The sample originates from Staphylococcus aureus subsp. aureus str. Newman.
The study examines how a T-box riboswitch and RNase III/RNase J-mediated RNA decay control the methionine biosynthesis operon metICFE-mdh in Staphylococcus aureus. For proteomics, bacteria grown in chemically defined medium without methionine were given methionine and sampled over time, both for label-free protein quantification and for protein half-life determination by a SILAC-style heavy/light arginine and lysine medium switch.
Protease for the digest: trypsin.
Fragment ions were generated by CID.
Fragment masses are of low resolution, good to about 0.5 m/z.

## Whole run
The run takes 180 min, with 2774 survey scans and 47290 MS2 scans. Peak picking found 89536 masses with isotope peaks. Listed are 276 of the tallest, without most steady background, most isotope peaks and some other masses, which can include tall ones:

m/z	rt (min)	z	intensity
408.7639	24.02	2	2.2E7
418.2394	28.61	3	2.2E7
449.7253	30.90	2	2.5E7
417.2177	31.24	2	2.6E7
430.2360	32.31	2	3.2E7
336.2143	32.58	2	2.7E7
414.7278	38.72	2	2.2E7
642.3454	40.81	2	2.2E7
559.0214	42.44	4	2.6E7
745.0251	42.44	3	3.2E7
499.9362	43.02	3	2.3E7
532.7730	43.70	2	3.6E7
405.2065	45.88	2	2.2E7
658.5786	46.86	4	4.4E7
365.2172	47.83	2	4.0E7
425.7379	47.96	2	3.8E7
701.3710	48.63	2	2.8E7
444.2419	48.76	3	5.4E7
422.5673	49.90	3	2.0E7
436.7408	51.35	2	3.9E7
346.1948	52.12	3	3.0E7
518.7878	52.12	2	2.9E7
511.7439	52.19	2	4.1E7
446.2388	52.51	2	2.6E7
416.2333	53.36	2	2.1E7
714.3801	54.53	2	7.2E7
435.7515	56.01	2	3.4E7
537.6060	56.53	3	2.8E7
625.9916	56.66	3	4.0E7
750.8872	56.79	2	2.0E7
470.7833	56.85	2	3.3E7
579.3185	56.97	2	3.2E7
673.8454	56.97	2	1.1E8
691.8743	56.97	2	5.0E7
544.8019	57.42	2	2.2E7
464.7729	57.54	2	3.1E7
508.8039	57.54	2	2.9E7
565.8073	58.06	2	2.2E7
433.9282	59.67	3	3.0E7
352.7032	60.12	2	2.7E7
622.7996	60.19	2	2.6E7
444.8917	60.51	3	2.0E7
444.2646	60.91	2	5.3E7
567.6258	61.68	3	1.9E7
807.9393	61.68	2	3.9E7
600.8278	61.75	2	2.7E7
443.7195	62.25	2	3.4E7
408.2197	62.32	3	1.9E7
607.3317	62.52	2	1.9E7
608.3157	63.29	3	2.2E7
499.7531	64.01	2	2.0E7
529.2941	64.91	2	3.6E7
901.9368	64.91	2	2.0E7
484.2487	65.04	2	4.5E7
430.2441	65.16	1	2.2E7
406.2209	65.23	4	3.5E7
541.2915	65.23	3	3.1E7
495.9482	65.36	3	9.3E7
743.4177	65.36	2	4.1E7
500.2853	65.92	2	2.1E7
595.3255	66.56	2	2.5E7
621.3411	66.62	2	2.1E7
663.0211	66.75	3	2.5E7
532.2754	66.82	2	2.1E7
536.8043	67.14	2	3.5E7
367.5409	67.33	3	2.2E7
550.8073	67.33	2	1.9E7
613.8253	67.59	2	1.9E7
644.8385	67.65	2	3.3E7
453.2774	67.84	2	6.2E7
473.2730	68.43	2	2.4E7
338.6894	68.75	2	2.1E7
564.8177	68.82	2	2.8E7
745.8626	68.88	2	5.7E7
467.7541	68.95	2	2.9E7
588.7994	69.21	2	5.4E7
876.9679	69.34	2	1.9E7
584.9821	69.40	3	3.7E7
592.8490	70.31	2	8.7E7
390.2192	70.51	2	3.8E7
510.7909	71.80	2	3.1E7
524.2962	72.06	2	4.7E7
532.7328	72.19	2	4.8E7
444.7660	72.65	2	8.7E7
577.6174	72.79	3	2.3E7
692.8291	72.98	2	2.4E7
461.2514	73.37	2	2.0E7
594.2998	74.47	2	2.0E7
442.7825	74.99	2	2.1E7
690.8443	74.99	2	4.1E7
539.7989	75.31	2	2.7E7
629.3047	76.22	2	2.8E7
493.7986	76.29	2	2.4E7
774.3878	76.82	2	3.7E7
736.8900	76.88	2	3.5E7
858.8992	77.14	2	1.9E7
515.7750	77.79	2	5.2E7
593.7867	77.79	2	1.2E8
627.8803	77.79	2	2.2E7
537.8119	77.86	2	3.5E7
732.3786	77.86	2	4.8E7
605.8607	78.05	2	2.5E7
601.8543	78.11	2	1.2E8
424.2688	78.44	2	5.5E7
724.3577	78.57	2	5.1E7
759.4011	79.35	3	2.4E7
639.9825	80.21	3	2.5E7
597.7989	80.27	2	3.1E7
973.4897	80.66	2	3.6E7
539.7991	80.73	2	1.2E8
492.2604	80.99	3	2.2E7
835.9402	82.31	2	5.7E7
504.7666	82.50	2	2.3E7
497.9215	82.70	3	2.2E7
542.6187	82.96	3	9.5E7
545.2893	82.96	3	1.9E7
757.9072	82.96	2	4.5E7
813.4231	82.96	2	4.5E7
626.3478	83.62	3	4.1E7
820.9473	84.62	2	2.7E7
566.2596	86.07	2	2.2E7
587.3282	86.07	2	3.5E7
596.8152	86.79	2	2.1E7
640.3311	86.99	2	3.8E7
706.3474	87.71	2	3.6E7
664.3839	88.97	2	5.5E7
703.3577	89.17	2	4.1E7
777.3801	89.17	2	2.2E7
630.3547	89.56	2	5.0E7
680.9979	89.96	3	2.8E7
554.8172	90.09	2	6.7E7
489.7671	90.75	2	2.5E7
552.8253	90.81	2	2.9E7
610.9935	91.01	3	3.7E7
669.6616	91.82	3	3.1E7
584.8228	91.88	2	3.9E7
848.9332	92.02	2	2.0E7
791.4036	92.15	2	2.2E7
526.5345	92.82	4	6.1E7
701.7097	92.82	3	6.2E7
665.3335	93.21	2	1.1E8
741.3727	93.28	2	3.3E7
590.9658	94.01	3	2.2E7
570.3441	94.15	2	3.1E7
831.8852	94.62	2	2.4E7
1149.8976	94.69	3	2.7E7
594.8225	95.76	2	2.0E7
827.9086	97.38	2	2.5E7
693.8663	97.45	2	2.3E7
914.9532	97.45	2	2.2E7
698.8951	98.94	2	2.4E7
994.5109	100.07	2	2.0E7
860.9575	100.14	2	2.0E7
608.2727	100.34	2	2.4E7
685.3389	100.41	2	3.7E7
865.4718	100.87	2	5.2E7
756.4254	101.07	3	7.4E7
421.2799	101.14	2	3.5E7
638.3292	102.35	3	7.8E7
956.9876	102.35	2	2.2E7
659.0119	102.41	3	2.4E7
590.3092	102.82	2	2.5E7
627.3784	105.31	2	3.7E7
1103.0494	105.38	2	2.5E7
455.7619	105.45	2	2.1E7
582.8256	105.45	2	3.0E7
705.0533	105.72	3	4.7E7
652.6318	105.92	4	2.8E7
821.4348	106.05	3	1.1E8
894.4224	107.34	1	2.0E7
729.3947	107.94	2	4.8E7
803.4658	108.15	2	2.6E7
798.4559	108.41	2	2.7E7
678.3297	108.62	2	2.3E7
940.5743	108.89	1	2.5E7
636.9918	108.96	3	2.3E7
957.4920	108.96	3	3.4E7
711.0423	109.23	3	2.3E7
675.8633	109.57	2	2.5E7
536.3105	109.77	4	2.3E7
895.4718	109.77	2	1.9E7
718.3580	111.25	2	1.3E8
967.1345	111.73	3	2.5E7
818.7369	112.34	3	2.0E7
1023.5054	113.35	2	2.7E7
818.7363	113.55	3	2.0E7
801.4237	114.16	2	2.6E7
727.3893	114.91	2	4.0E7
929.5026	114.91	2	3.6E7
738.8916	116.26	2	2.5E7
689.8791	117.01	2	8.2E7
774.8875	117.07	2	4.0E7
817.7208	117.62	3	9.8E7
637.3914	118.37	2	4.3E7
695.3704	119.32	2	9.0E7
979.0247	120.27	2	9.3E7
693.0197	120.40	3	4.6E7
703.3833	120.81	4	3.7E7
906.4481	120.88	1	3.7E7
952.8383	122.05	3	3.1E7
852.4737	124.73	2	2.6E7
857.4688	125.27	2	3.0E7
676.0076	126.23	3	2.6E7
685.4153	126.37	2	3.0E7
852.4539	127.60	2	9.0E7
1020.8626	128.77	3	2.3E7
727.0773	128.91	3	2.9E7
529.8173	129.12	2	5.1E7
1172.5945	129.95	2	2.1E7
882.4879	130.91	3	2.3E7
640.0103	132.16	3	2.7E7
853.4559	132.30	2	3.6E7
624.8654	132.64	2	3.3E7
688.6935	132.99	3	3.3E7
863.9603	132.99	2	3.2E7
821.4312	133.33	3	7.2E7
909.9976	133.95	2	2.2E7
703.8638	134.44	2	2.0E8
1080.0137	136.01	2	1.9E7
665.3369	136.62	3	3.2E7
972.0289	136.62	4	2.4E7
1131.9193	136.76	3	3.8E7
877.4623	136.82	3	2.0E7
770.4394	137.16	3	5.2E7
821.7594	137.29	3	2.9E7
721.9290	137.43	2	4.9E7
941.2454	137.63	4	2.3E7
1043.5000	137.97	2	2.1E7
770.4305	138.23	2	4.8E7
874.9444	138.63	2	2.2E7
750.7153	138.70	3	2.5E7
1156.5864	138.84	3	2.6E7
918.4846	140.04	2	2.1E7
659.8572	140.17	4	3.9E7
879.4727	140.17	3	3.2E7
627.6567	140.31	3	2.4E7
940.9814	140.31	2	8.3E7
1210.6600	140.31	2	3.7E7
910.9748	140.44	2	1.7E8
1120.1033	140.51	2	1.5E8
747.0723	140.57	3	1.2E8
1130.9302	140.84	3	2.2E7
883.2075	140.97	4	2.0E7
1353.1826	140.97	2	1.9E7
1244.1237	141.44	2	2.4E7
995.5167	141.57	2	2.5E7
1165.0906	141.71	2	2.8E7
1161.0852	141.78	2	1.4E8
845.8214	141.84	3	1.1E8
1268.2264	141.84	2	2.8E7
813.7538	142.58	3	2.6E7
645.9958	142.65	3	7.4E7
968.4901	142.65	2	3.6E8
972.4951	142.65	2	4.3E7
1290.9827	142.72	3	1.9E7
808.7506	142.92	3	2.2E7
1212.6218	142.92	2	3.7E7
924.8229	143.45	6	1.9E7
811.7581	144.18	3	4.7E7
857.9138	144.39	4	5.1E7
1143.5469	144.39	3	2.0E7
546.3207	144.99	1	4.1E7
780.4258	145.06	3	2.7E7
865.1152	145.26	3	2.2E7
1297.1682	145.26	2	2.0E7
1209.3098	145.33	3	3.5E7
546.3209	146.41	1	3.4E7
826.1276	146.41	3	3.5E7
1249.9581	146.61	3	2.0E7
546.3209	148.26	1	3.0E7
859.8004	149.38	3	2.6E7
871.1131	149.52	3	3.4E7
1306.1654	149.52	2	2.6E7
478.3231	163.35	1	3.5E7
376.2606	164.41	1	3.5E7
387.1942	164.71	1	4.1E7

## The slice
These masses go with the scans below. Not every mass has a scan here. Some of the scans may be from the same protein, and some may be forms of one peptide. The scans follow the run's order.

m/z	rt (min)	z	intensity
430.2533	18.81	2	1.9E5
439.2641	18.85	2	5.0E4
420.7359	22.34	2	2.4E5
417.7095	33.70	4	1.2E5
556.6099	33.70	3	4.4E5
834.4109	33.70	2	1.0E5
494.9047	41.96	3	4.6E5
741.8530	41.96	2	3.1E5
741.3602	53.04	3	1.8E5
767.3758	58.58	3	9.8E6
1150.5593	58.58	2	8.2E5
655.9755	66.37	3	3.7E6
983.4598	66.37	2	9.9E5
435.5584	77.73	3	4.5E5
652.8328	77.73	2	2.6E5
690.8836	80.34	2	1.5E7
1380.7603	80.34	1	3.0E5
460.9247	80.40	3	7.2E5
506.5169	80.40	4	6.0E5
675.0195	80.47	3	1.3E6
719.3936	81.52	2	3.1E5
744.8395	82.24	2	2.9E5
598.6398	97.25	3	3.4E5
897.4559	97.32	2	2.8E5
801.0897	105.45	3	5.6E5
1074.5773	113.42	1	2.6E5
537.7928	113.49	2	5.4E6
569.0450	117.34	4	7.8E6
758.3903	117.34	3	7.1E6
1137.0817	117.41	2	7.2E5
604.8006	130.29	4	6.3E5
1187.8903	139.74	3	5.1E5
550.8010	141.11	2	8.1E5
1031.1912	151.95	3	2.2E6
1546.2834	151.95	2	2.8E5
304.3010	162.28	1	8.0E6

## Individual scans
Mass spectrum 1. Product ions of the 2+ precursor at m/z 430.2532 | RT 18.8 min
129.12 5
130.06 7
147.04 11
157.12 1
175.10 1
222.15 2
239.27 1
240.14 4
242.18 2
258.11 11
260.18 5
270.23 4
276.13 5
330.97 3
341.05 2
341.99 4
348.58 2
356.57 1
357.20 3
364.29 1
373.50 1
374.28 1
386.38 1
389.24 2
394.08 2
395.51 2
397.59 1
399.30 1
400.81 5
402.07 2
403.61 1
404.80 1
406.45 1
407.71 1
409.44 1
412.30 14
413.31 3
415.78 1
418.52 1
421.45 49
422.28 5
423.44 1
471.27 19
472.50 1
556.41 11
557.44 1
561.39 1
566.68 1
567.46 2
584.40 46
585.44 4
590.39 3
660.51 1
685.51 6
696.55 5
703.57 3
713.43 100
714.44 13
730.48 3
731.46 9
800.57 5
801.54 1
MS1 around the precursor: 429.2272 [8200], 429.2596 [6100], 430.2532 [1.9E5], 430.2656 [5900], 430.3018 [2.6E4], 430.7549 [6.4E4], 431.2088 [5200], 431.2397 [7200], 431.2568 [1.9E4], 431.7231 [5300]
Labelled peaks: [(713.43, "b6"), (421.45, "prec-H2O^2+"), (584.40, "b5"), (471.27, "b4"), (714.44, "b6 M+1"), (258.11, "y2-H2O"), (147.04, "y1"), (556.41, "a5"), (130.06, "y1-NH3"), (276.13, "y2"), (585.44, "b5 M+1"), (270.23, "b2"), (590.39, "y5"), (703.57, "y6"), (242.18, "a2"), (567.46, "b5-NH3"), (389.24, "y3")]
Call: RISNLEK
Estimated probability: 99%
Next best: none

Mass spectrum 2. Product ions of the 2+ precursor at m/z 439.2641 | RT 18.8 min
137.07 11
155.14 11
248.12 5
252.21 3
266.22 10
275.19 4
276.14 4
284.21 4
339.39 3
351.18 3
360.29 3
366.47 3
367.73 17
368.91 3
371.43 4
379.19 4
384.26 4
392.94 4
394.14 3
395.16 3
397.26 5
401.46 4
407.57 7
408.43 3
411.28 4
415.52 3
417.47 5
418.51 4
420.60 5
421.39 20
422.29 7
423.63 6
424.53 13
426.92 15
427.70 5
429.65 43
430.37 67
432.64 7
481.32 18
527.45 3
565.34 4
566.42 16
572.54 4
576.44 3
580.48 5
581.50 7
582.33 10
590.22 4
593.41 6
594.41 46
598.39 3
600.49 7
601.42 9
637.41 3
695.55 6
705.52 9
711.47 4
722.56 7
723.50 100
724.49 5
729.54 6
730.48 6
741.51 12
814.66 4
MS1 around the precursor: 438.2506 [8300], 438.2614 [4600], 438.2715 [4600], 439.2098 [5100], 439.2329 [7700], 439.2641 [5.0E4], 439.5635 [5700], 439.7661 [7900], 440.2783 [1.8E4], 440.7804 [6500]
Labelled peaks: [(723.50, "b6"), (430.37, "prec-H2O^2+"), (594.41, "b5"), (481.32, "b4"), (566.42, "a5"), (137.07, "y1-H2O"), (155.14, "y1"), (266.22, "y2-H2O"), (705.52, "b6-H2O"), (724.49, "b6 M+1"), (397.26, "y3"), (284.21, "y2"), (711.47, "y6"), (576.44, "b5-H2O"), (252.21, "a2"), (598.39, "y5")]
Call: R[Label:13C(6)15N(4)]ISNLEK[Label:13C(6)15N(2)]
Estimated probability: 99%
Next best: none

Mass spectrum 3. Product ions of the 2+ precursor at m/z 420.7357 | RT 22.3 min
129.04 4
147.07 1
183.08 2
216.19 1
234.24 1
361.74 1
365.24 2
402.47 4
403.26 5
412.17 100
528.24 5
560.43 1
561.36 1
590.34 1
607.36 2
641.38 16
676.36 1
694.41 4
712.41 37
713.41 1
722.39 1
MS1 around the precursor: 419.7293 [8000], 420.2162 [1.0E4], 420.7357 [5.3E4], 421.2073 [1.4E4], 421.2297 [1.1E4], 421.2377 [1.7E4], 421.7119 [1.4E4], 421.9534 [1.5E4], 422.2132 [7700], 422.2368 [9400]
Labelled peaks: [(412.17, "prec-H2O^2+"), (712.41, "y6"), (641.38, "y5"), (528.24, "y4"), (129.04, "y1-H2O"), (607.36, "b5"), (365.24, "y3"), (713.41, "y6 M+1"), (676.36, "b6-H2O")]
Call: KALYMSK
Estimated probability: 99%
Next best: none

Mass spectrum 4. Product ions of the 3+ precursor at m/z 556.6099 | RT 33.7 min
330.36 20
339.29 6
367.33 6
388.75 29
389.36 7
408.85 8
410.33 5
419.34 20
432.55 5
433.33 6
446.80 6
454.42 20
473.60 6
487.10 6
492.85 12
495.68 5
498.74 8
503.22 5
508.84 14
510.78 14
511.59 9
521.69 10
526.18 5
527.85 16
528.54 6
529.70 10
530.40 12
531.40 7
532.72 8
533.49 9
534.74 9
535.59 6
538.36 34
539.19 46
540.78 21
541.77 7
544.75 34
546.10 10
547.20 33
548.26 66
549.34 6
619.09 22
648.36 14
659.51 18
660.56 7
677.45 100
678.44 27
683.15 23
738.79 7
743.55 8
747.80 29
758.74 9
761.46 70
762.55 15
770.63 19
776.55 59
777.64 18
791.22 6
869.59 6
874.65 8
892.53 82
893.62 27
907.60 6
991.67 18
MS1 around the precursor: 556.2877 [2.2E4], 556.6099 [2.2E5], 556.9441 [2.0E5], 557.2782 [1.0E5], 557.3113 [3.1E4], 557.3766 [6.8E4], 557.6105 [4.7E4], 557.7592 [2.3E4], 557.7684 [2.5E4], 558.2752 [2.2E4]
Labelled peaks: [(677.45, "y6"), (892.53, "b8"), (761.46, "b7 or b14^2+"), (548.26, "y5"), (776.55, "y7"), (747.80, "y13^2+"), (388.75, "y7^2+"), (893.62, "b8 M+1"), (678.44, "y6 M+1"), (683.15, "y12^2+"), (619.09, "y11^2+"), (454.42, "y8^2+"), (419.34, "y4"), (991.67, "b9"), (777.64, "y7 M+1"), (527.85, "y14^3+"), (510.78, "y9^2+"), (648.36, "b6"), (530.40, "y5-H2O"), (533.49, "b5"), (549.34, "y5 M+1"), (791.22, "y14^2+"), (446.80, "b8^2+"), (907.60, "y8"), (339.29, "y6^2+")]
Call: SSEKTDLMVEESKGK
Estimated probability: 99%
Next best: none

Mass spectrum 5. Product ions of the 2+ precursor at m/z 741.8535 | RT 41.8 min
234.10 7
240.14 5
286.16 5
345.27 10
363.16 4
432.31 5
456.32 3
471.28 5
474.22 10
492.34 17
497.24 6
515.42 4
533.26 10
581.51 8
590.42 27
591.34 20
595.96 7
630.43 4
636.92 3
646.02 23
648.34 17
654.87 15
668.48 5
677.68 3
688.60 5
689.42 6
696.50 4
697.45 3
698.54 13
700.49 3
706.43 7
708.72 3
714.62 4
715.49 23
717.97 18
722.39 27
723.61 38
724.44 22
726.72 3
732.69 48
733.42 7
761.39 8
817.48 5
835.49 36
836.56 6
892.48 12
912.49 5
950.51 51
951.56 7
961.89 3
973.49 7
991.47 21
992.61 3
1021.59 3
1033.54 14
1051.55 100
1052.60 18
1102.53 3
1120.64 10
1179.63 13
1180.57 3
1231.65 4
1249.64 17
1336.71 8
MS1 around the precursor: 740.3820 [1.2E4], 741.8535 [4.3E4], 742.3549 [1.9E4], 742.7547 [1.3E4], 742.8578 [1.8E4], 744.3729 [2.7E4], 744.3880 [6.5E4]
Compared with scan 4, the neutral mass is about 185.12 Da lighter. Shared peaks include scan 4's b5, b6, b8 and b9. Moved by the same mass: scan 4's y4 to 234.10 (y2 here), y5 to 363.16 (y3 here), y6 to 492.34 (y4 here), y7 to 591.34 (y5 here), y8 to 722.39 (y6 here).
Labelled peaks: [(1051.55, "y9"), (950.51, "y8"), (732.69, "prec-H2O^2+"), (835.49, "y7"), (590.42, "y10^2+"), (722.39, "y6"), (646.02, "y11-H2O^2+"), (991.47, "b9"), (591.34, "y5"), (1052.60, "y9 M+1"), (1249.64, "b11"), (648.34, "b6"), (492.34, "y4"), (654.87, "y11^2+"), (1033.54, "y9-H2O"), (1179.63, "y10"), (698.54, "y12^2+"), (892.48, "b8"), (1120.64, "b10"), (345.27, "y3-H2O"), (474.22, "y4-H2O"), (533.26, "b5"), (581.51, "y10-H2O^2+"), (761.39, "b7"), (1336.71, "b12"), (973.49, "b9-H2O"), (951.56, "y8 M+1"), (234.10, "y2"), (689.42, "y12-H2O^2+"), (836.56, "y7 M+1"), (432.31, "b4"), (817.48, "y7-H2O"), (286.16, "b3-H2O"), (1231.65, "b11-H2O"), (630.43, "b6-H2O"), (363.16, "y3"), (515.42, "b5-H2O"), (992.61, "b9 M+1"), (1180.57, "y10 M+1"), (1102.53, "b10-H2O")]
Call: SSEKTDLMVEESK
Estimated probability: 99%
Next best: none

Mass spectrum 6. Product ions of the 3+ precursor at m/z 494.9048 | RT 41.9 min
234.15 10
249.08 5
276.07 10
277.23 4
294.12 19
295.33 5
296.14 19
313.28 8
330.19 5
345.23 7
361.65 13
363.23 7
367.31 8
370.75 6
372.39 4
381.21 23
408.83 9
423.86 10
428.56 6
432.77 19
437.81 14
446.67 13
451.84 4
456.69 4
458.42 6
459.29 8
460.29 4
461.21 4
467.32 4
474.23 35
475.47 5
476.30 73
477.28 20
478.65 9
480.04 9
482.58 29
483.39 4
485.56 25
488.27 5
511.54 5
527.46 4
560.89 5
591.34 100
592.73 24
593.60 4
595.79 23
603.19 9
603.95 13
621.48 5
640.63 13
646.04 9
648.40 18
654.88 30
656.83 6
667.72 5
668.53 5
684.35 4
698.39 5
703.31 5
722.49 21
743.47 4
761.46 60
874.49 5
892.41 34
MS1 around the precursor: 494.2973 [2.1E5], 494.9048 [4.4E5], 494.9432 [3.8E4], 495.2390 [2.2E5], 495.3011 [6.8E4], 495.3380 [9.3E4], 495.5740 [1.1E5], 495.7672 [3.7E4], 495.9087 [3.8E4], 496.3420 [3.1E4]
Same neutral mass as scan 5, at another charge and at about the same time. Recurring here: that scan's b7, b8, y2, y3, y5, y6, y11^2+ and y12^2+.
Labelled peaks: [(591.34, "y5"), (761.46, "b7"), (474.23, "y4-H2O"), (892.41, "b8"), (654.88, "y11^2+"), (381.21, "b7^2+"), (722.49, "y6"), (296.14, "y5^2+"), (648.40, "b6"), (437.81, "b8-H2O^2+"), (361.65, "y6^2+"), (446.67, "b8^2+"), (234.15, "y2"), (276.07, "a3"), (646.04, "y11-H2O^2+"), (345.23, "y3-H2O"), (363.23, "y3"), (560.89, "b10^2+"), (874.49, "b8-H2O"), (698.39, "y12^2+")]
Call: SSEKTDLMVEESK
Estimated probability: 99%
Next best: none

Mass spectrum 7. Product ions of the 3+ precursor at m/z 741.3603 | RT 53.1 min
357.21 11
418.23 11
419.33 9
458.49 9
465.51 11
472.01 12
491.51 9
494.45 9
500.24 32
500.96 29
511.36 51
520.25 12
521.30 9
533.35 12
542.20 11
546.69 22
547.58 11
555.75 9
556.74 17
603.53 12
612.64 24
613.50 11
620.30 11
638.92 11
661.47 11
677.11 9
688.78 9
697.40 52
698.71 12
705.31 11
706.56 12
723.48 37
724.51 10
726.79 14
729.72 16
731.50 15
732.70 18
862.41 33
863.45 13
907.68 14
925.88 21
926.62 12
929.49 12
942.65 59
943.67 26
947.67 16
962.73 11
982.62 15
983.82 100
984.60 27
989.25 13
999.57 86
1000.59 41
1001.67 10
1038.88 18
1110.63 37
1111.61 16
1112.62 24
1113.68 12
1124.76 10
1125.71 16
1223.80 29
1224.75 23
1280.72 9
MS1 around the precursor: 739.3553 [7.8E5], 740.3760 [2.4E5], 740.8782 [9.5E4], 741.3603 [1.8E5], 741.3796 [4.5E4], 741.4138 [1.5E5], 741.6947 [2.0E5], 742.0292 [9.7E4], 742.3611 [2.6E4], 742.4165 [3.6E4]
Labelled peaks: [(983.82, "y19^2+"), (999.57, "y10"), (942.65, "y9"), (1000.59, "y10 M+1"), (1110.63, "b10"), (862.41, "y16^2+"), (500.24, "b5 or y10^2+"), (1223.80, "b11"), (943.67, "y9 M+1"), (612.64, "b11^2+"), (1112.62, "y11"), (1224.75, "b11 M+1"), (1038.88, "b20^2+ or y20-H2O^2+"), (1111.61, "b10 M+1"), (947.67, "b9"), (731.50, "y7"), (907.68, "b18^2+"), (989.25, "b19^2+"), (603.53, "y5"), (929.49, "b9-H2O"), (1113.68, "y11 M+1"), (472.01, "y9^2+"), (555.75, "b10^2+"), (1280.72, "b12")]
Call: [Carbamidomethyl]-AKDGASC[Carbamidomethyl]VTYIGPNGAGHYVK
Estimated probability: 65%
Next best: none

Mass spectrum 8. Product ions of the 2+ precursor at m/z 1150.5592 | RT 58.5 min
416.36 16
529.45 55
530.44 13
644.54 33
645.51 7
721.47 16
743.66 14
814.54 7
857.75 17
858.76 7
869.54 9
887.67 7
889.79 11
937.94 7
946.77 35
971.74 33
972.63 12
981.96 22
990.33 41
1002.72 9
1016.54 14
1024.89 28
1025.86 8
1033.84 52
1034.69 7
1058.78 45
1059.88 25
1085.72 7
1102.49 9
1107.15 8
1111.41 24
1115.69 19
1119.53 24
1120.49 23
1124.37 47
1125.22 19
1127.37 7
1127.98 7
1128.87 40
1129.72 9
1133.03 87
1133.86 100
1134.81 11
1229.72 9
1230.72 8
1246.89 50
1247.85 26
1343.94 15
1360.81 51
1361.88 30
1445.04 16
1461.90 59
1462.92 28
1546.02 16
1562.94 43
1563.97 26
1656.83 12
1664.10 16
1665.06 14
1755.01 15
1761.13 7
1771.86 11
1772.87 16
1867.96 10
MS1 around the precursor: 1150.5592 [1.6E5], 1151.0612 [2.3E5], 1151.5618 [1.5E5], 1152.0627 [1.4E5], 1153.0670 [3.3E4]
Labelled peaks: [(1461.90, "y13"), (529.45, "y4"), (1033.84, "y19^2+"), (1360.81, "y12"), (1246.89, "y11"), (1058.78, "y9"), (1562.94, "y14"), (990.33, "y18^2+"), (946.77, "y17^2+"), (644.54, "y5"), (971.74, "y8"), (1361.88, "y12 M+1"), (1462.92, "y13 M+1"), (1563.97, "y14 M+1"), (1247.85, "y11 M+1"), (1059.88, "y9 M+1"), (857.75, "y7"), (1664.10, "y15"), (416.36, "y3"), (721.47, "b7-NH3"), (1665.06, "y15 M+1"), (743.66, "y6"), (530.44, "y4 M+1"), (972.63, "y8 M+1"), (1656.83, "b16"), (889.79, "y16^2+"), (1771.86, "b17"), (1867.96, "b18-NH3"), (1229.72, "y11-NH3"), (1107.15, "y20^2+"), (1230.72, "y11-NH3 M+1"), (645.51, "y5 M+1"), (1761.13, "y16-NH3"), (858.76, "y7 M+1")]
Call: SFSSNNTTTNTSSNNVDILKR
Estimated probability: 99%
Next best: none

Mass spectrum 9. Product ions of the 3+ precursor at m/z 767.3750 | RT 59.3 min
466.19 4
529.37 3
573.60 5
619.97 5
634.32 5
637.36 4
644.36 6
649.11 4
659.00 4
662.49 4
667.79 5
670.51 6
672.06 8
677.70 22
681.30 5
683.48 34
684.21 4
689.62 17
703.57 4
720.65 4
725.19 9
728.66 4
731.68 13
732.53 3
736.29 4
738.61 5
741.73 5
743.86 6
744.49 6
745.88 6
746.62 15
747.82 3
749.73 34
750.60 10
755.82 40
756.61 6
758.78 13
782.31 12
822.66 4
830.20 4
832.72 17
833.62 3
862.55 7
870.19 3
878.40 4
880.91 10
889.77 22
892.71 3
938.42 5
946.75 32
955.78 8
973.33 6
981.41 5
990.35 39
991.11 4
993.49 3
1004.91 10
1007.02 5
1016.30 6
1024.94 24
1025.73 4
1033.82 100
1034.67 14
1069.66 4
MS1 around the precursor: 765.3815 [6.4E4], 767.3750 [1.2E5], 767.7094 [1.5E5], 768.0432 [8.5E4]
The same neutral mass as scan 8, in a different charge state. Shared peaks include scan 8's y4, y5, y16^2+, y17^2+ and y19^2+.
Labelled peaks: [(1033.82, "y19^2+"), (990.35, "y18^2+ or b19-H2O^2+"), (946.75, "y17^2+"), (889.77, "y16^2+"), (689.62, "y19^3+"), (832.72, "y15^2+"), (731.68, "y13^2+"), (782.31, "y14^2+"), (880.91, "y16-NH3^2+ or y16-H2O^2+"), (644.36, "y5"), (637.36, "b6"), (529.37, "y4")]
Call: SFSSNNTTTNTSSNNVDILKR
Estimated probability: 99%
Next best: none

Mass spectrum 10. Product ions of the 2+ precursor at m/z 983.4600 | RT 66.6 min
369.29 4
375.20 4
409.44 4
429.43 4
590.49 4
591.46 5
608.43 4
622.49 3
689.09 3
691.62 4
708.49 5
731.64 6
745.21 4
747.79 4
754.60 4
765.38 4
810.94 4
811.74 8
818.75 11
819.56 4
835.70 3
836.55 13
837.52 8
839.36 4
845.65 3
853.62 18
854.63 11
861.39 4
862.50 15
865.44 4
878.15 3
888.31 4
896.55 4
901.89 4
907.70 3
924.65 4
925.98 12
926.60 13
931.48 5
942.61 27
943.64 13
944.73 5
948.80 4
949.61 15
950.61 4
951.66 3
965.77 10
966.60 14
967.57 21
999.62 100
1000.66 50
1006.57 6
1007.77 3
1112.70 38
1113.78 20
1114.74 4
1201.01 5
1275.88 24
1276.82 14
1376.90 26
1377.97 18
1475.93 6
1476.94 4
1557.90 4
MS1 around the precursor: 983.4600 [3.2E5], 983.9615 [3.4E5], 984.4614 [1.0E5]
Labelled peaks: [(999.62, "y10"), (1000.66, "y10 M+1"), (1112.70, "y11"), (942.61, "y9"), (1376.90, "y13"), (1275.88, "y12"), (967.57, "b9"), (1113.78, "y11 M+1"), (1377.97, "y13 M+1"), (949.61, "b9-H2O"), (1276.82, "y12 M+1"), (943.64, "y9 M+1"), (836.55, "b8-H2O"), (925.98, "y18^2+"), (818.75, "y15^2+"), (837.52, "b8-H2O M+1"), (1006.57, "b10-H2O"), (731.64, "y7"), (1475.93, "y14"), (590.49, "b6"), (409.44, "y3"), (924.65, "y9-H2O"), (1476.94, "y14 M+1"), (950.61, "b9-H2O M+1"), (1557.90, "b16"), (689.09, "y13^2+"), (1007.77, "b10-H2O M+1"), (845.65, "y8")]
Call: DGASC[Carbamidomethyl]VTYIGPNGAGHYVK
Estimated probability: 99%
Next best: none

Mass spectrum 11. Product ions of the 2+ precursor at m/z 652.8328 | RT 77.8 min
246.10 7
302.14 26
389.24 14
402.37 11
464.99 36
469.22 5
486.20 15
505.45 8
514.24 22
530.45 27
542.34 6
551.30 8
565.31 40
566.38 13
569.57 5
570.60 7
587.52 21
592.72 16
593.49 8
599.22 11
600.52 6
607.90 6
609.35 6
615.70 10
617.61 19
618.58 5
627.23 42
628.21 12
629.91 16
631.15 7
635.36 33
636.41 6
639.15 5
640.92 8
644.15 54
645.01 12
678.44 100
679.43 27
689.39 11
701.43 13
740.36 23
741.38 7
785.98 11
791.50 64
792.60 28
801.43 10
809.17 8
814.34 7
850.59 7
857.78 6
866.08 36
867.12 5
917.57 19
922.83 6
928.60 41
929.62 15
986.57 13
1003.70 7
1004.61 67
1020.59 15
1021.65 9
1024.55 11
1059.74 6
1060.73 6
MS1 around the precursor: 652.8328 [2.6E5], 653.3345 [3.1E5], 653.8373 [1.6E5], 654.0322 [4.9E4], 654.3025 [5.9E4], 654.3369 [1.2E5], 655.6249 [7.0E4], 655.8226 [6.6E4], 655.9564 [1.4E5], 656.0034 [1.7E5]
Labelled peaks: [(678.44, "y5"), (791.50, "y6"), (644.15, "prec-H2O^2+"), (627.23, "b5"), (928.60, "y7"), (565.31, "y4"), (464.99, "y7^2+"), (792.60, "y6 M+1"), (679.43, "y5 M+1"), (530.45, "y8^2+"), (740.36, "b6"), (514.24, "b4"), (587.52, "y9^2+"), (486.20, "a4"), (929.62, "y7 M+1"), (566.38, "y4 M+1"), (628.21, "b5 M+1"), (402.37, "y3"), (246.10, "b2"), (741.38, "b6 M+1"), (609.35, "b5-H2O"), (1059.74, "y8")]
Call: MNMHILYNLR
Estimated probability: 99%
Next best: none

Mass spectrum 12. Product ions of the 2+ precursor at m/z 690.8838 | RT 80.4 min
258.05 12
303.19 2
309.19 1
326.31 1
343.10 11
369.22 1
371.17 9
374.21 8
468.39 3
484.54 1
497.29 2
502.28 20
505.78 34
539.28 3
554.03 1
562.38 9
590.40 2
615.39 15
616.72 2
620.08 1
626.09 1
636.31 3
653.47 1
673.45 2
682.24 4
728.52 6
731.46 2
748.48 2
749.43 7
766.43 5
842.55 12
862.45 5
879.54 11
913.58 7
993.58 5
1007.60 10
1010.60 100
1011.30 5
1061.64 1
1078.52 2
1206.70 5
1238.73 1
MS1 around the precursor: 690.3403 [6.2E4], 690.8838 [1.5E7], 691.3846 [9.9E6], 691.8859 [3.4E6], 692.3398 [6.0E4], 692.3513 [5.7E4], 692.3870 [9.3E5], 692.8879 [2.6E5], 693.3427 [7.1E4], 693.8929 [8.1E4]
Labelled peaks: [(1010.60, "y9"), (505.78, "y9^2+"), (502.28, "y4"), (615.39, "y5"), (842.55, "y7"), (258.05, "b3"), (879.54, "b9"), (343.10, "a4"), (1007.60, "b10"), (562.38, "y10^2+"), (371.17, "b4"), (374.21, "y3"), (749.43, "b8-NH3"), (913.58, "y8"), (728.52, "y6"), (862.45, "b9-NH3"), (766.43, "b8"), (993.58, "y9-NH3"), (1206.70, "b12"), (468.39, "b5"), (636.31, "b7-NH3"), (539.28, "b6"), (303.19, "y2"), (1061.64, "b11-NH3")]
Call: AADLPANLIQAQR
Estimated probability: 99%
Next best: none

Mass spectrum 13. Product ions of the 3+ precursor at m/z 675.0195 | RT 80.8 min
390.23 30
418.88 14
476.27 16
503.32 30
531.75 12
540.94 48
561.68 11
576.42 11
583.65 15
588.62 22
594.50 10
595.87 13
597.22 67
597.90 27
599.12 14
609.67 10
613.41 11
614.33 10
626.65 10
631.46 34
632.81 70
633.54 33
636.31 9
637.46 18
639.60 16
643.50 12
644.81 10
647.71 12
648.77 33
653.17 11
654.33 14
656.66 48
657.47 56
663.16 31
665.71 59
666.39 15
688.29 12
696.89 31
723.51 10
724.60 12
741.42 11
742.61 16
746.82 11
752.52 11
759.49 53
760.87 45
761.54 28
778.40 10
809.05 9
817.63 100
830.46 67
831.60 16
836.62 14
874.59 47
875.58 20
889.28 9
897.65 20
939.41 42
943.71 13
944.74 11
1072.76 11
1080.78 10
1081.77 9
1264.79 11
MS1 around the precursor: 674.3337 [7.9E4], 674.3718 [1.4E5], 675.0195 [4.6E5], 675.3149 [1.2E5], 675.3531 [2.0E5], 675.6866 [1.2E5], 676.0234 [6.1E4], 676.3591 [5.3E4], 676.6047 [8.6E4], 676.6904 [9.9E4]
Labelled peaks: [(817.63, "b14^2+"), (632.81, "b11^2+"), (597.22, "b10^2+"), (830.46, "y7"), (759.49, "y6"), (540.94, "b9^2+"), (874.59, "b15^2+"), (760.87, "b13^2+"), (939.41, "b16^2+"), (631.46, "y5"), (696.89, "b12^2+"), (390.23, "y3"), (503.32, "y4"), (897.65, "y15^2+"), (476.27, "b8^2+"), (831.60, "y7 M+1"), (418.88, "b7^2+"), (836.62, "b7"), (531.75, "b9-H2O^2+"), (741.42, "y6-H2O"), (1264.79, "b11"), (576.42, "b5-H2O"), (613.41, "y5-H2O"), (594.50, "y10^2+ or b5"), (723.51, "b6")]
Call: TKHNLEIDELAQQLNEK
Estimated probability: 99%
Next best: none

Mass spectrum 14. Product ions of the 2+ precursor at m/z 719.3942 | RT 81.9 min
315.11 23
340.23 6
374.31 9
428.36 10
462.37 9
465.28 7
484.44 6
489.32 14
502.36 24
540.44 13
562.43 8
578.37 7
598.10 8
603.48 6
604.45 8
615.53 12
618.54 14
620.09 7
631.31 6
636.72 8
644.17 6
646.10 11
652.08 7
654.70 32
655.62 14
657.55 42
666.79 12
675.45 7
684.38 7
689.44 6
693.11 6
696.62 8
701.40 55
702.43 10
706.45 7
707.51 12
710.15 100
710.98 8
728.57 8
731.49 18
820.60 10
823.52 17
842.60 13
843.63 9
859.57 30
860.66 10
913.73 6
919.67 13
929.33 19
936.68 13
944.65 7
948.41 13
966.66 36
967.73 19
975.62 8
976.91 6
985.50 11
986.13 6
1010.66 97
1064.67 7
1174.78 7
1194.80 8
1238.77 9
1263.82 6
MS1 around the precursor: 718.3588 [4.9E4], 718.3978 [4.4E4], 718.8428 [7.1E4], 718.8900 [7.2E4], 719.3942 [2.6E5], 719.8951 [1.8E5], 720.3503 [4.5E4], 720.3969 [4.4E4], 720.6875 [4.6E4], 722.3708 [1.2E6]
Relative to scan 12, this peptide measures about 57.02 Da heavier. Shared peaks include that scan's y3, y4, y5, y6, y7, y8, y9 and y10^2+. Shifted by that mass: scan 12's b3 to 315.11, b4 to 428.36, b8 to 823.52, b9 to 936.68, b10 to 1064.67.
Labelled peaks: [(1010.66, "y9"), (502.36, "y4"), (315.11, "b3"), (823.52, "b8"), (936.68, "b9"), (919.67, "b9-NH3"), (842.60, "y7"), (615.53, "y5"), (428.36, "b4"), (374.31, "y3"), (1238.77, "y11"), (562.43, "y10^2+"), (728.57, "y6"), (620.09, "y11^2+"), (1064.67, "b10"), (578.37, "b6-H2O"), (1263.82, "b12"), (913.73, "y8"), (484.44, "y4-H2O")]
Call: [Carbamidomethyl]-AADLPANLIQAQR
Estimated probability: 85%
Next best: none

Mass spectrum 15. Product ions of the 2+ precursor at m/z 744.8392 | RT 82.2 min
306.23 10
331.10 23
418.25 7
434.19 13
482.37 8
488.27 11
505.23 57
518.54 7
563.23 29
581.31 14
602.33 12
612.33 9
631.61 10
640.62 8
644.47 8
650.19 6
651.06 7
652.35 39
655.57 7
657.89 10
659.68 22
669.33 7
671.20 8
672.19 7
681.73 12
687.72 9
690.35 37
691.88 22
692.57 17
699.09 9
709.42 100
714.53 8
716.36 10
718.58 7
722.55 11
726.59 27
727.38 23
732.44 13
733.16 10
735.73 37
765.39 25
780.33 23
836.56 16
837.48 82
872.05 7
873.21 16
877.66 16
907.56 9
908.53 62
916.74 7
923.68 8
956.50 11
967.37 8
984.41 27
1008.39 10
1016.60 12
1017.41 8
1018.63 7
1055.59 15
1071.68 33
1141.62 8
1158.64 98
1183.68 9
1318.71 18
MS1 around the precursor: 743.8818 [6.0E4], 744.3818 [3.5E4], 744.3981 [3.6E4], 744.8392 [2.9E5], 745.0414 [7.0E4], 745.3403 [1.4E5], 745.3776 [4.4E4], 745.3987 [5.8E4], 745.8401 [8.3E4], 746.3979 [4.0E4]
Labelled peaks: [(709.42, "y6"), (1158.64, "y10"), (837.48, "y7"), (908.53, "y8"), (505.23, "y4"), (652.35, "y5 or b5"), (735.73, "prec-H2O^2+"), (1071.68, "y9"), (563.23, "b4-H2O"), (984.41, "b8"), (780.33, "b6"), (331.10, "b2"), (1318.71, "y11"), (1055.59, "b9"), (581.31, "b4"), (434.19, "y3"), (488.27, "y4-NH3"), (306.23, "y2"), (1183.68, "b10"), (967.37, "b8-NH3"), (1141.62, "y10-NH3"), (418.25, "b3"), (651.06, "y11-H2O^2+")]
Call: [Carbamidomethyl]-IC[Carbamidomethyl]SYAQGFAQMR
Estimated probability: 85%
Next best: none

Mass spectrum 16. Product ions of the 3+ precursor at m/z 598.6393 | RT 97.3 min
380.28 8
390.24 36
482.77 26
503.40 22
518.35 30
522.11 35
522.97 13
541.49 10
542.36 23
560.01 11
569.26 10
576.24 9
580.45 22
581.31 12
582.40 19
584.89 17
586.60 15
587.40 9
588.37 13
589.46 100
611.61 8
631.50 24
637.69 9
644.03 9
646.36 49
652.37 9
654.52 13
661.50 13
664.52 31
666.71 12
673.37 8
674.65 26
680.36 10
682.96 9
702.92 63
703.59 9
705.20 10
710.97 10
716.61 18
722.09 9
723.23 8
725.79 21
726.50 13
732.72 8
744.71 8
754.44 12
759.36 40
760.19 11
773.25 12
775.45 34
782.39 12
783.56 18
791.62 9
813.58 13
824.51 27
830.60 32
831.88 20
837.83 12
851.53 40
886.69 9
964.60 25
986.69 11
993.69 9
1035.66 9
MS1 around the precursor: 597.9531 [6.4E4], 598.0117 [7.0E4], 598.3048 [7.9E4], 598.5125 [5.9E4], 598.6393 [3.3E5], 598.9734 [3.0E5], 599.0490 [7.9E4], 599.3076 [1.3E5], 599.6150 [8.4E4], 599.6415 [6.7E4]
Relative to scan 13, the neutral mass is about 229.14 Da lighter. Shared peaks include that scan's y3, y4, y5, y6 and y7. Shifted by that mass, divided by the ion's charge: scan 13's b10^2+ to 482.77 (b8^2+ here), b11 to 1035.66 (b9 here), b11^2+ to 518.35 (b9^2+ here), b12^2+ to 582.40 (b10^2+ here), b13^2+ to 646.36 (b11^2+ here).
Labelled peaks: [(589.46, "b5-H2O"), (702.92, "b12^2+"), (646.36, "b11^2+"), (759.36, "y6"), (851.53, "b7"), (390.24, "y3"), (830.60, "y7"), (518.35, "b9^2+"), (824.51, "b14^2+"), (482.77, "b8^2+"), (964.60, "b8"), (631.50, "y5"), (503.40, "y4"), (582.40, "b10^2+"), (1035.66, "b9")]
Call: HNLEIDELAQQLNEK
Estimated probability: 99%
Next best: none

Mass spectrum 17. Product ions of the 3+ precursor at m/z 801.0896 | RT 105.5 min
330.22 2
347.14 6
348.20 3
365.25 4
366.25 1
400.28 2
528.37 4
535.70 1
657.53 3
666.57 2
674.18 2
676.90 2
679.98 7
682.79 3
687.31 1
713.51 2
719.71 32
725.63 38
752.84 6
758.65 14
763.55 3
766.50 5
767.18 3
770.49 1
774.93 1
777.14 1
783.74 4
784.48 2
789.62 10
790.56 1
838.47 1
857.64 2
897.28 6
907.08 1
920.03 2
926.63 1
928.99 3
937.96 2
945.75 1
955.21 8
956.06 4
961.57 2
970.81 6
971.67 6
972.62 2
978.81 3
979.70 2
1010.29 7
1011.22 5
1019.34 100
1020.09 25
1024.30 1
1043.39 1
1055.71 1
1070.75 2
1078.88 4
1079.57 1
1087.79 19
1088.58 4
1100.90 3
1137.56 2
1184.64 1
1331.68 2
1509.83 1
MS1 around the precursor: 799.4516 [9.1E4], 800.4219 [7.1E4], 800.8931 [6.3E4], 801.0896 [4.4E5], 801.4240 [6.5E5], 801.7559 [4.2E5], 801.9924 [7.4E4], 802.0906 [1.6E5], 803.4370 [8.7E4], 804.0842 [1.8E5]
Labelled peaks: [(1019.34, "y17^2+"), (725.63, "y18^3+"), (719.71, "y18-H2O^3+"), (1087.79, "y18^2+"), (679.98, "y17^3+"), (1010.29, "y17-H2O^2+"), (970.81, "y16^2+"), (365.25, "b3"), (657.53, "y5"), (1070.75, "y9"), (857.64, "y7"), (1331.68, "b11"), (366.25, "b3 M+1"), (1184.64, "b10")]
Call: NIHPTYSLEEFVNSLEKPRK
Estimated probability: 99%
Next best: none

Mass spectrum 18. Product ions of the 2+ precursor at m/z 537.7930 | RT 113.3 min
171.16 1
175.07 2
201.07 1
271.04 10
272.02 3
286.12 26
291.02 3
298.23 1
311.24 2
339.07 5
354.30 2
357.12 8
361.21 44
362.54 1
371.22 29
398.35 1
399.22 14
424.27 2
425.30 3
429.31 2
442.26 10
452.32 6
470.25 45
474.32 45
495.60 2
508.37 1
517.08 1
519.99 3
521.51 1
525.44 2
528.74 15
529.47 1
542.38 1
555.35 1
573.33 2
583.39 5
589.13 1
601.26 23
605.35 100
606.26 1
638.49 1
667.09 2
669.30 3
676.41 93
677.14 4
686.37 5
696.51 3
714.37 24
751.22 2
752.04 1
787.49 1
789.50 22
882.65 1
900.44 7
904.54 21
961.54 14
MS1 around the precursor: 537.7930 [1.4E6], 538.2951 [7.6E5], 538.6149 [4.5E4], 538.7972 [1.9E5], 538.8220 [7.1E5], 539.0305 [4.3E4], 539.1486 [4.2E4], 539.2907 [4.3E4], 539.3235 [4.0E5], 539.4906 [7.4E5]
Labelled peaks: [(605.35, "y4"), (676.41, "y5"), (470.25, "b5"), (474.32, "y3"), (361.21, "y2"), (371.22, "a4"), (286.12, "b3"), (714.37, "b7"), (601.26, "b6"), (789.50, "y6"), (904.54, "y7"), (528.74, "prec-H2O^2+"), (961.54, "y8"), (399.22, "b4"), (442.26, "a5"), (900.44, "b8"), (452.32, "b5-H2O"), (583.39, "b6-H2O"), (686.37, "a7"), (696.51, "b7-H2O"), (175.07, "y1"), (573.33, "a6"), (606.26, "y4 M+1")]
Call: LGDLAMIWR
Estimated probability: 99%
Next best: none

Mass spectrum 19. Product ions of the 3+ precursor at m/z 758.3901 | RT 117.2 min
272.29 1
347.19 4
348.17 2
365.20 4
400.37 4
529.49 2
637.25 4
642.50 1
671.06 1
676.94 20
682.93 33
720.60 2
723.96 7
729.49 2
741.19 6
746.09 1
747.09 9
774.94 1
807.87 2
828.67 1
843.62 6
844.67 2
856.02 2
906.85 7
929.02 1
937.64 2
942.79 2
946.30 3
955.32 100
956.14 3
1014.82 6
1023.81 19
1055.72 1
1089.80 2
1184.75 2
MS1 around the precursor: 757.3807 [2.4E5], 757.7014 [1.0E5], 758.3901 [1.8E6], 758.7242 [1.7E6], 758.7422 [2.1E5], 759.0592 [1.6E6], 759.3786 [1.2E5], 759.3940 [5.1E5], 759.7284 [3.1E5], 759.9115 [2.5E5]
Against scan 17, the neutral mass is about 128.10 Da lighter. The peaks in common include that scan's b10. Shifted by that mass, divided by the ion's charge: scan 17's y7 to 729.49 (y6 here), y9 to 942.79 (y8 here), y16^2+ to 906.85 (y15^2+ here), y17^2+ to 955.32 (y16^2+ here), y17^3+ to 637.25 (y16^3+ here).
Labelled peaks: [(955.32, "y16^2+"), (682.93, "y17^3+"), (676.94, "y17-H2O^3+"), (1023.81, "y17^2+"), (906.85, "y15^2+"), (843.62, "y7"), (1014.82, "y17-H2O^2+"), (637.25, "y16^3+"), (347.19, "b3-H2O"), (400.37, "y3"), (946.30, "y16-H2O^2+"), (1184.75, "b10"), (856.02, "y14^2+"), (942.79, "y8"), (729.49, "y6"), (937.64, "b16^2+"), (1089.80, "y9"), (844.67, "y7 M+1"), (1055.72, "b9")]
Call: NIHPTYSLEEFVNSLEKPR
Estimated probability: 99%
Next best: none

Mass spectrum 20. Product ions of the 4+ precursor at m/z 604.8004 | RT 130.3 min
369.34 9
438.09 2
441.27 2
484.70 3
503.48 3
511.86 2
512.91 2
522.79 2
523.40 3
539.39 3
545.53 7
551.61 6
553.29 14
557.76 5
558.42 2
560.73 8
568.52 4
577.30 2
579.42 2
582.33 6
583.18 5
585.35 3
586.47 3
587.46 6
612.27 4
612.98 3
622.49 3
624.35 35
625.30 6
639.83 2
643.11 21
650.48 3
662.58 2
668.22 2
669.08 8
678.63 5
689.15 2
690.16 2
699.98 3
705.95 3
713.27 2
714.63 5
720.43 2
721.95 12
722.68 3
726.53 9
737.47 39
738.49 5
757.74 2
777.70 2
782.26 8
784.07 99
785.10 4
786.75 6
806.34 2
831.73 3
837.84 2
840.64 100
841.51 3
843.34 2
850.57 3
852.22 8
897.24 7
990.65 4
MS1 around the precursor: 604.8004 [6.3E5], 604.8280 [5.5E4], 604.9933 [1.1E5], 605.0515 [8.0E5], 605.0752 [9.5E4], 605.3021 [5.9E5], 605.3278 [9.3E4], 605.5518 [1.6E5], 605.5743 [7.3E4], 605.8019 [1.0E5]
Labelled peaks: [(840.64, "b14^2+"), (784.07, "b13^2+"), (737.47, "y6"), (624.35, "y5"), (553.29, "y4"), (726.53, "b12^2+"), (369.34, "y6^2+"), (669.08, "b11^2+"), (560.73, "b14^3+"), (625.30, "y5 M+1"), (738.49, "y6 M+1"), (850.57, "y7")]
Call: GYRREEVDAFLDDIIADYQK
Estimated probability: 99%
Next best: none

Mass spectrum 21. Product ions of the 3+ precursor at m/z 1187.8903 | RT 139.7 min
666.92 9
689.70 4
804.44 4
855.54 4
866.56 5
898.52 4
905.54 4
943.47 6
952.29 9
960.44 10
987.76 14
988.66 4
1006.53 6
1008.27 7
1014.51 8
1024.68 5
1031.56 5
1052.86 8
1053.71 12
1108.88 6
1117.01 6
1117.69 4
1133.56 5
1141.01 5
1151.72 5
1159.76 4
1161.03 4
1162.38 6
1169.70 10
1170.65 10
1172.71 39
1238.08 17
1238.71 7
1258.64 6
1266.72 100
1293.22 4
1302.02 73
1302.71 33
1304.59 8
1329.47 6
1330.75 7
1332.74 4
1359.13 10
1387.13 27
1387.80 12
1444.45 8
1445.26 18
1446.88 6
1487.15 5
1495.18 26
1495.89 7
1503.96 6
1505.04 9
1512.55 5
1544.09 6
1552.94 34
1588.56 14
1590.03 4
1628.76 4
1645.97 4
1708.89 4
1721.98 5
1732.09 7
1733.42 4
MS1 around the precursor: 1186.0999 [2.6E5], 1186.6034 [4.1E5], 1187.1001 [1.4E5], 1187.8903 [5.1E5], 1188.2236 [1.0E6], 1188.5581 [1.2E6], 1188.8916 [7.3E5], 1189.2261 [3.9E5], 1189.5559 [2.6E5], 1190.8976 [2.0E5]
Labelled peaks: [(1302.02, "y24^2+"), (1387.13, "y26^2+"), (1495.18, "y28^2+"), (1238.08, "y22^2+"), (1588.56, "b16"), (987.76, "y18^2+"), (960.44, "b10"), (1169.70, "y10"), (952.29, "y17^2+ or b20^2+"), (666.92, "y11^2+"), (1052.86, "y19^2+"), (1117.01, "y20^2+"), (1006.53, "y9"), (1329.47, "b14"), (1031.56, "b11"), (1332.74, "y11"), (905.54, "y8"), (804.44, "y7")]
Call: AAMNADTDGLAGLQQMAGDATLLYYTTDEAKEGR
Estimated probability: 99%
Next best: none

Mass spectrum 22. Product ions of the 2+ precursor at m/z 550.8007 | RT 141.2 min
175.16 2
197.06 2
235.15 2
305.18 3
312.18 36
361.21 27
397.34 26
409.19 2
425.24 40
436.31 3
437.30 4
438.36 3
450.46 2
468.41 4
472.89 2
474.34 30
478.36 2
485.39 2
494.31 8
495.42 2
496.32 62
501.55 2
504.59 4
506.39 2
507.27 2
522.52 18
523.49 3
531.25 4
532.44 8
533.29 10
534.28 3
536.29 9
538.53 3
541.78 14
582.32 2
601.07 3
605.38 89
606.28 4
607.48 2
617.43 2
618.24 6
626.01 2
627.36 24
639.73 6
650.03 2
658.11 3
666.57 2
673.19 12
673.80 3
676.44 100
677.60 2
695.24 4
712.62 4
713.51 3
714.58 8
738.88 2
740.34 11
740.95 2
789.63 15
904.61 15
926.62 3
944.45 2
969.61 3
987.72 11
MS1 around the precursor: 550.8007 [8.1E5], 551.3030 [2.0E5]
Labelled peaks: -
Call: no reliable match

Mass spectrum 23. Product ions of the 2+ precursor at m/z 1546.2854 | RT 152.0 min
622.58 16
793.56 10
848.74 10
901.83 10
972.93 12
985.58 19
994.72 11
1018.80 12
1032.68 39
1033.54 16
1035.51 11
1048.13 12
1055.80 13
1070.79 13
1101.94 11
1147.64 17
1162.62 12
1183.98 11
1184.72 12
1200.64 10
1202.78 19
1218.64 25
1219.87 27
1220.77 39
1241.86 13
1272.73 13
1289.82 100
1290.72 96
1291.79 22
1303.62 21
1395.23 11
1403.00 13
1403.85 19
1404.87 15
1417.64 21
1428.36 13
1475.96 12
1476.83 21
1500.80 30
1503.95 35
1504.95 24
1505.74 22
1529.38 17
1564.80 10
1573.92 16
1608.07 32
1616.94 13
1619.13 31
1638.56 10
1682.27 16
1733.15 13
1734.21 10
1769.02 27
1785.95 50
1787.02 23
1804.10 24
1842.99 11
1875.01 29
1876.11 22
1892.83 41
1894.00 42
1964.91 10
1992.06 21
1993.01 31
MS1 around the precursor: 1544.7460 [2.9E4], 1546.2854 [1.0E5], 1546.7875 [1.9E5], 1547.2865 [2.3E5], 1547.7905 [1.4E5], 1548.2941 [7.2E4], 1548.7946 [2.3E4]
Labelled peaks: [(1289.82, "y13"), (1290.72, "y13 M+1"), (1785.95, "b18-NH3"), (1032.68, "y10"), (1503.95, "y15"), (1875.01, "y18-NH3"), (1218.64, "y12"), (1504.95, "y15 M+1"), (1787.02, "b18-NH3 M+1"), (1876.11, "y18-NH3 M+1"), (985.58, "b11-NH3"), (1147.64, "y11"), (1033.54, "y10 M+1"), (1403.00, "y14"), (1616.94, "y16"), (1272.73, "y13-NH3"), (1475.96, "b15"), (1101.94, "b12"), (1200.64, "b13 or y12-H2O")]
Call: GYAVGGGNVLNVVC[Carbamidomethyl]DLTIAADNAIFGQTGPK
Estimated probability: 90%
Next best: none

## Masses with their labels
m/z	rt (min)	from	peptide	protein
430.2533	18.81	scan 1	RISNLEK	gpsB
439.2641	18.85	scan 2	R[Label:13C(6)15N(4)]ISNLEK[Label:13C(6)15N(2)]	gpsB
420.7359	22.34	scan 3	KALYMSK	gnd
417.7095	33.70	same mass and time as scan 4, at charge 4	SSEKTDLMVEESKGK	gnd
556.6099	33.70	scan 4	SSEKTDLMVEESKGK	gnd
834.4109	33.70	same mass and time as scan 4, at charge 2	SSEKTDLMVEESKGK	gnd
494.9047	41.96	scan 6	SSEKTDLMVEESK	gnd
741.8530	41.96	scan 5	SSEKTDLMVEESK	gnd
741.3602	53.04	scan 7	[Carbamidomethyl]-AKDGASC[Carbamidomethyl]VTYIGPNGAGHYVK (uncertain)	gnd, if the peptide is right
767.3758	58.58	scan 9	SFSSNNTTTNTSSNNVDILKR	gpsB
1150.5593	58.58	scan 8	SFSSNNTTTNTSSNNVDILKR	gpsB
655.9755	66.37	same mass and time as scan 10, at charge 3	DGASC[Carbamidomethyl]VTYIGPNGAGHYVK	gnd
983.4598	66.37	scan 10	DGASC[Carbamidomethyl]VTYIGPNGAGHYVK	gnd
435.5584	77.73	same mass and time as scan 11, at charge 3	MNMHILYNLR	Uncharacterized protein (A0A0H3K6X7)
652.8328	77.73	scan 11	MNMHILYNLR	Uncharacterized protein (A0A0H3K6X7)
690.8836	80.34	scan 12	AADLPANLIQAQR	gnd
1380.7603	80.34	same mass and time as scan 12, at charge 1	AADLPANLIQAQR	gnd
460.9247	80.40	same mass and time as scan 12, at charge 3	AADLPANLIQAQR	gnd
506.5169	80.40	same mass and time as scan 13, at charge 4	TKHNLEIDELAQQLNEK	Uncharacterized protein (A0A0H3K6X7)
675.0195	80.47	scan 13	TKHNLEIDELAQQLNEK	Uncharacterized protein (A0A0H3K6X7)
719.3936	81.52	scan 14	[Carbamidomethyl]-AADLPANLIQAQR	gnd
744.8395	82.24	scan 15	[Carbamidomethyl]-IC[Carbamidomethyl]SYAQGFAQMR	gnd
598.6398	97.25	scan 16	HNLEIDELAQQLNEK	Uncharacterized protein (A0A0H3K6X7)
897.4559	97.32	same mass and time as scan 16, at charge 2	HNLEIDELAQQLNEK	Uncharacterized protein (A0A0H3K6X7)
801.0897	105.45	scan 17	NIHPTYSLEEFVNSLEKPRK	gnd
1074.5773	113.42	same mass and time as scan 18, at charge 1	LGDLAMIWR	gnd
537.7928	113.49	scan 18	LGDLAMIWR	gnd
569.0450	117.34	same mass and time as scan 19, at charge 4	NIHPTYSLEEFVNSLEKPR	gnd
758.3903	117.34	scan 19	NIHPTYSLEEFVNSLEKPR	gnd
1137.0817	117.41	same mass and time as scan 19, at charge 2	NIHPTYSLEEFVNSLEKPR	gnd
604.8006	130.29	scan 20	GYRREEVDAFLDDIIADYQK	gpsB
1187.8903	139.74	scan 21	AAMNADTDGLAGLQQMAGDATLLYYTTDEAKEGR	menB
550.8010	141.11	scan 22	unassigned	-
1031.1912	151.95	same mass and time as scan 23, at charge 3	GYAVGGGNVLNVVC[Carbamidomethyl]DLTIAADNAIFGQTGPK	menB
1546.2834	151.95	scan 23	GYAVGGGNVLNVVC[Carbamidomethyl]DLTIAADNAIFGQTGPK	menB
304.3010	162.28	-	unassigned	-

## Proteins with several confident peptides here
- Scans 1, 2, 8, 9 and 20: 3 peptides of Cell cycle protein GpsB (gpsB, A6QGZ6). These scans cover residues 25-44 and 83-109 of its 114 residues.
- Scans 3, 4, 5, 6, 10, 12, 14, 15, 17, 18 and 19: 9 peptides of 6-phosphogluconate dehydrogenase, decarboxylating (gnd, P63334). These scans cover residues 34-68, 164-182, 322-340, 352-360 and 432-444 of its 468 residues. Scan 7 may belong here too.
- Scans 11, 13 and 16: 3 peptides of Uncharacterized protein (NWMN_0365, A0A0H3K6X7). These scans cover residues 1-27 of its 87 residues.
- Scans 21 and 23: 2 peptides of 1,4-dihydroxy-2-naphthoyl-CoA synthase (menB, Q99V48). These scans cover residues 116-146 and 222-255 of its 273 residues.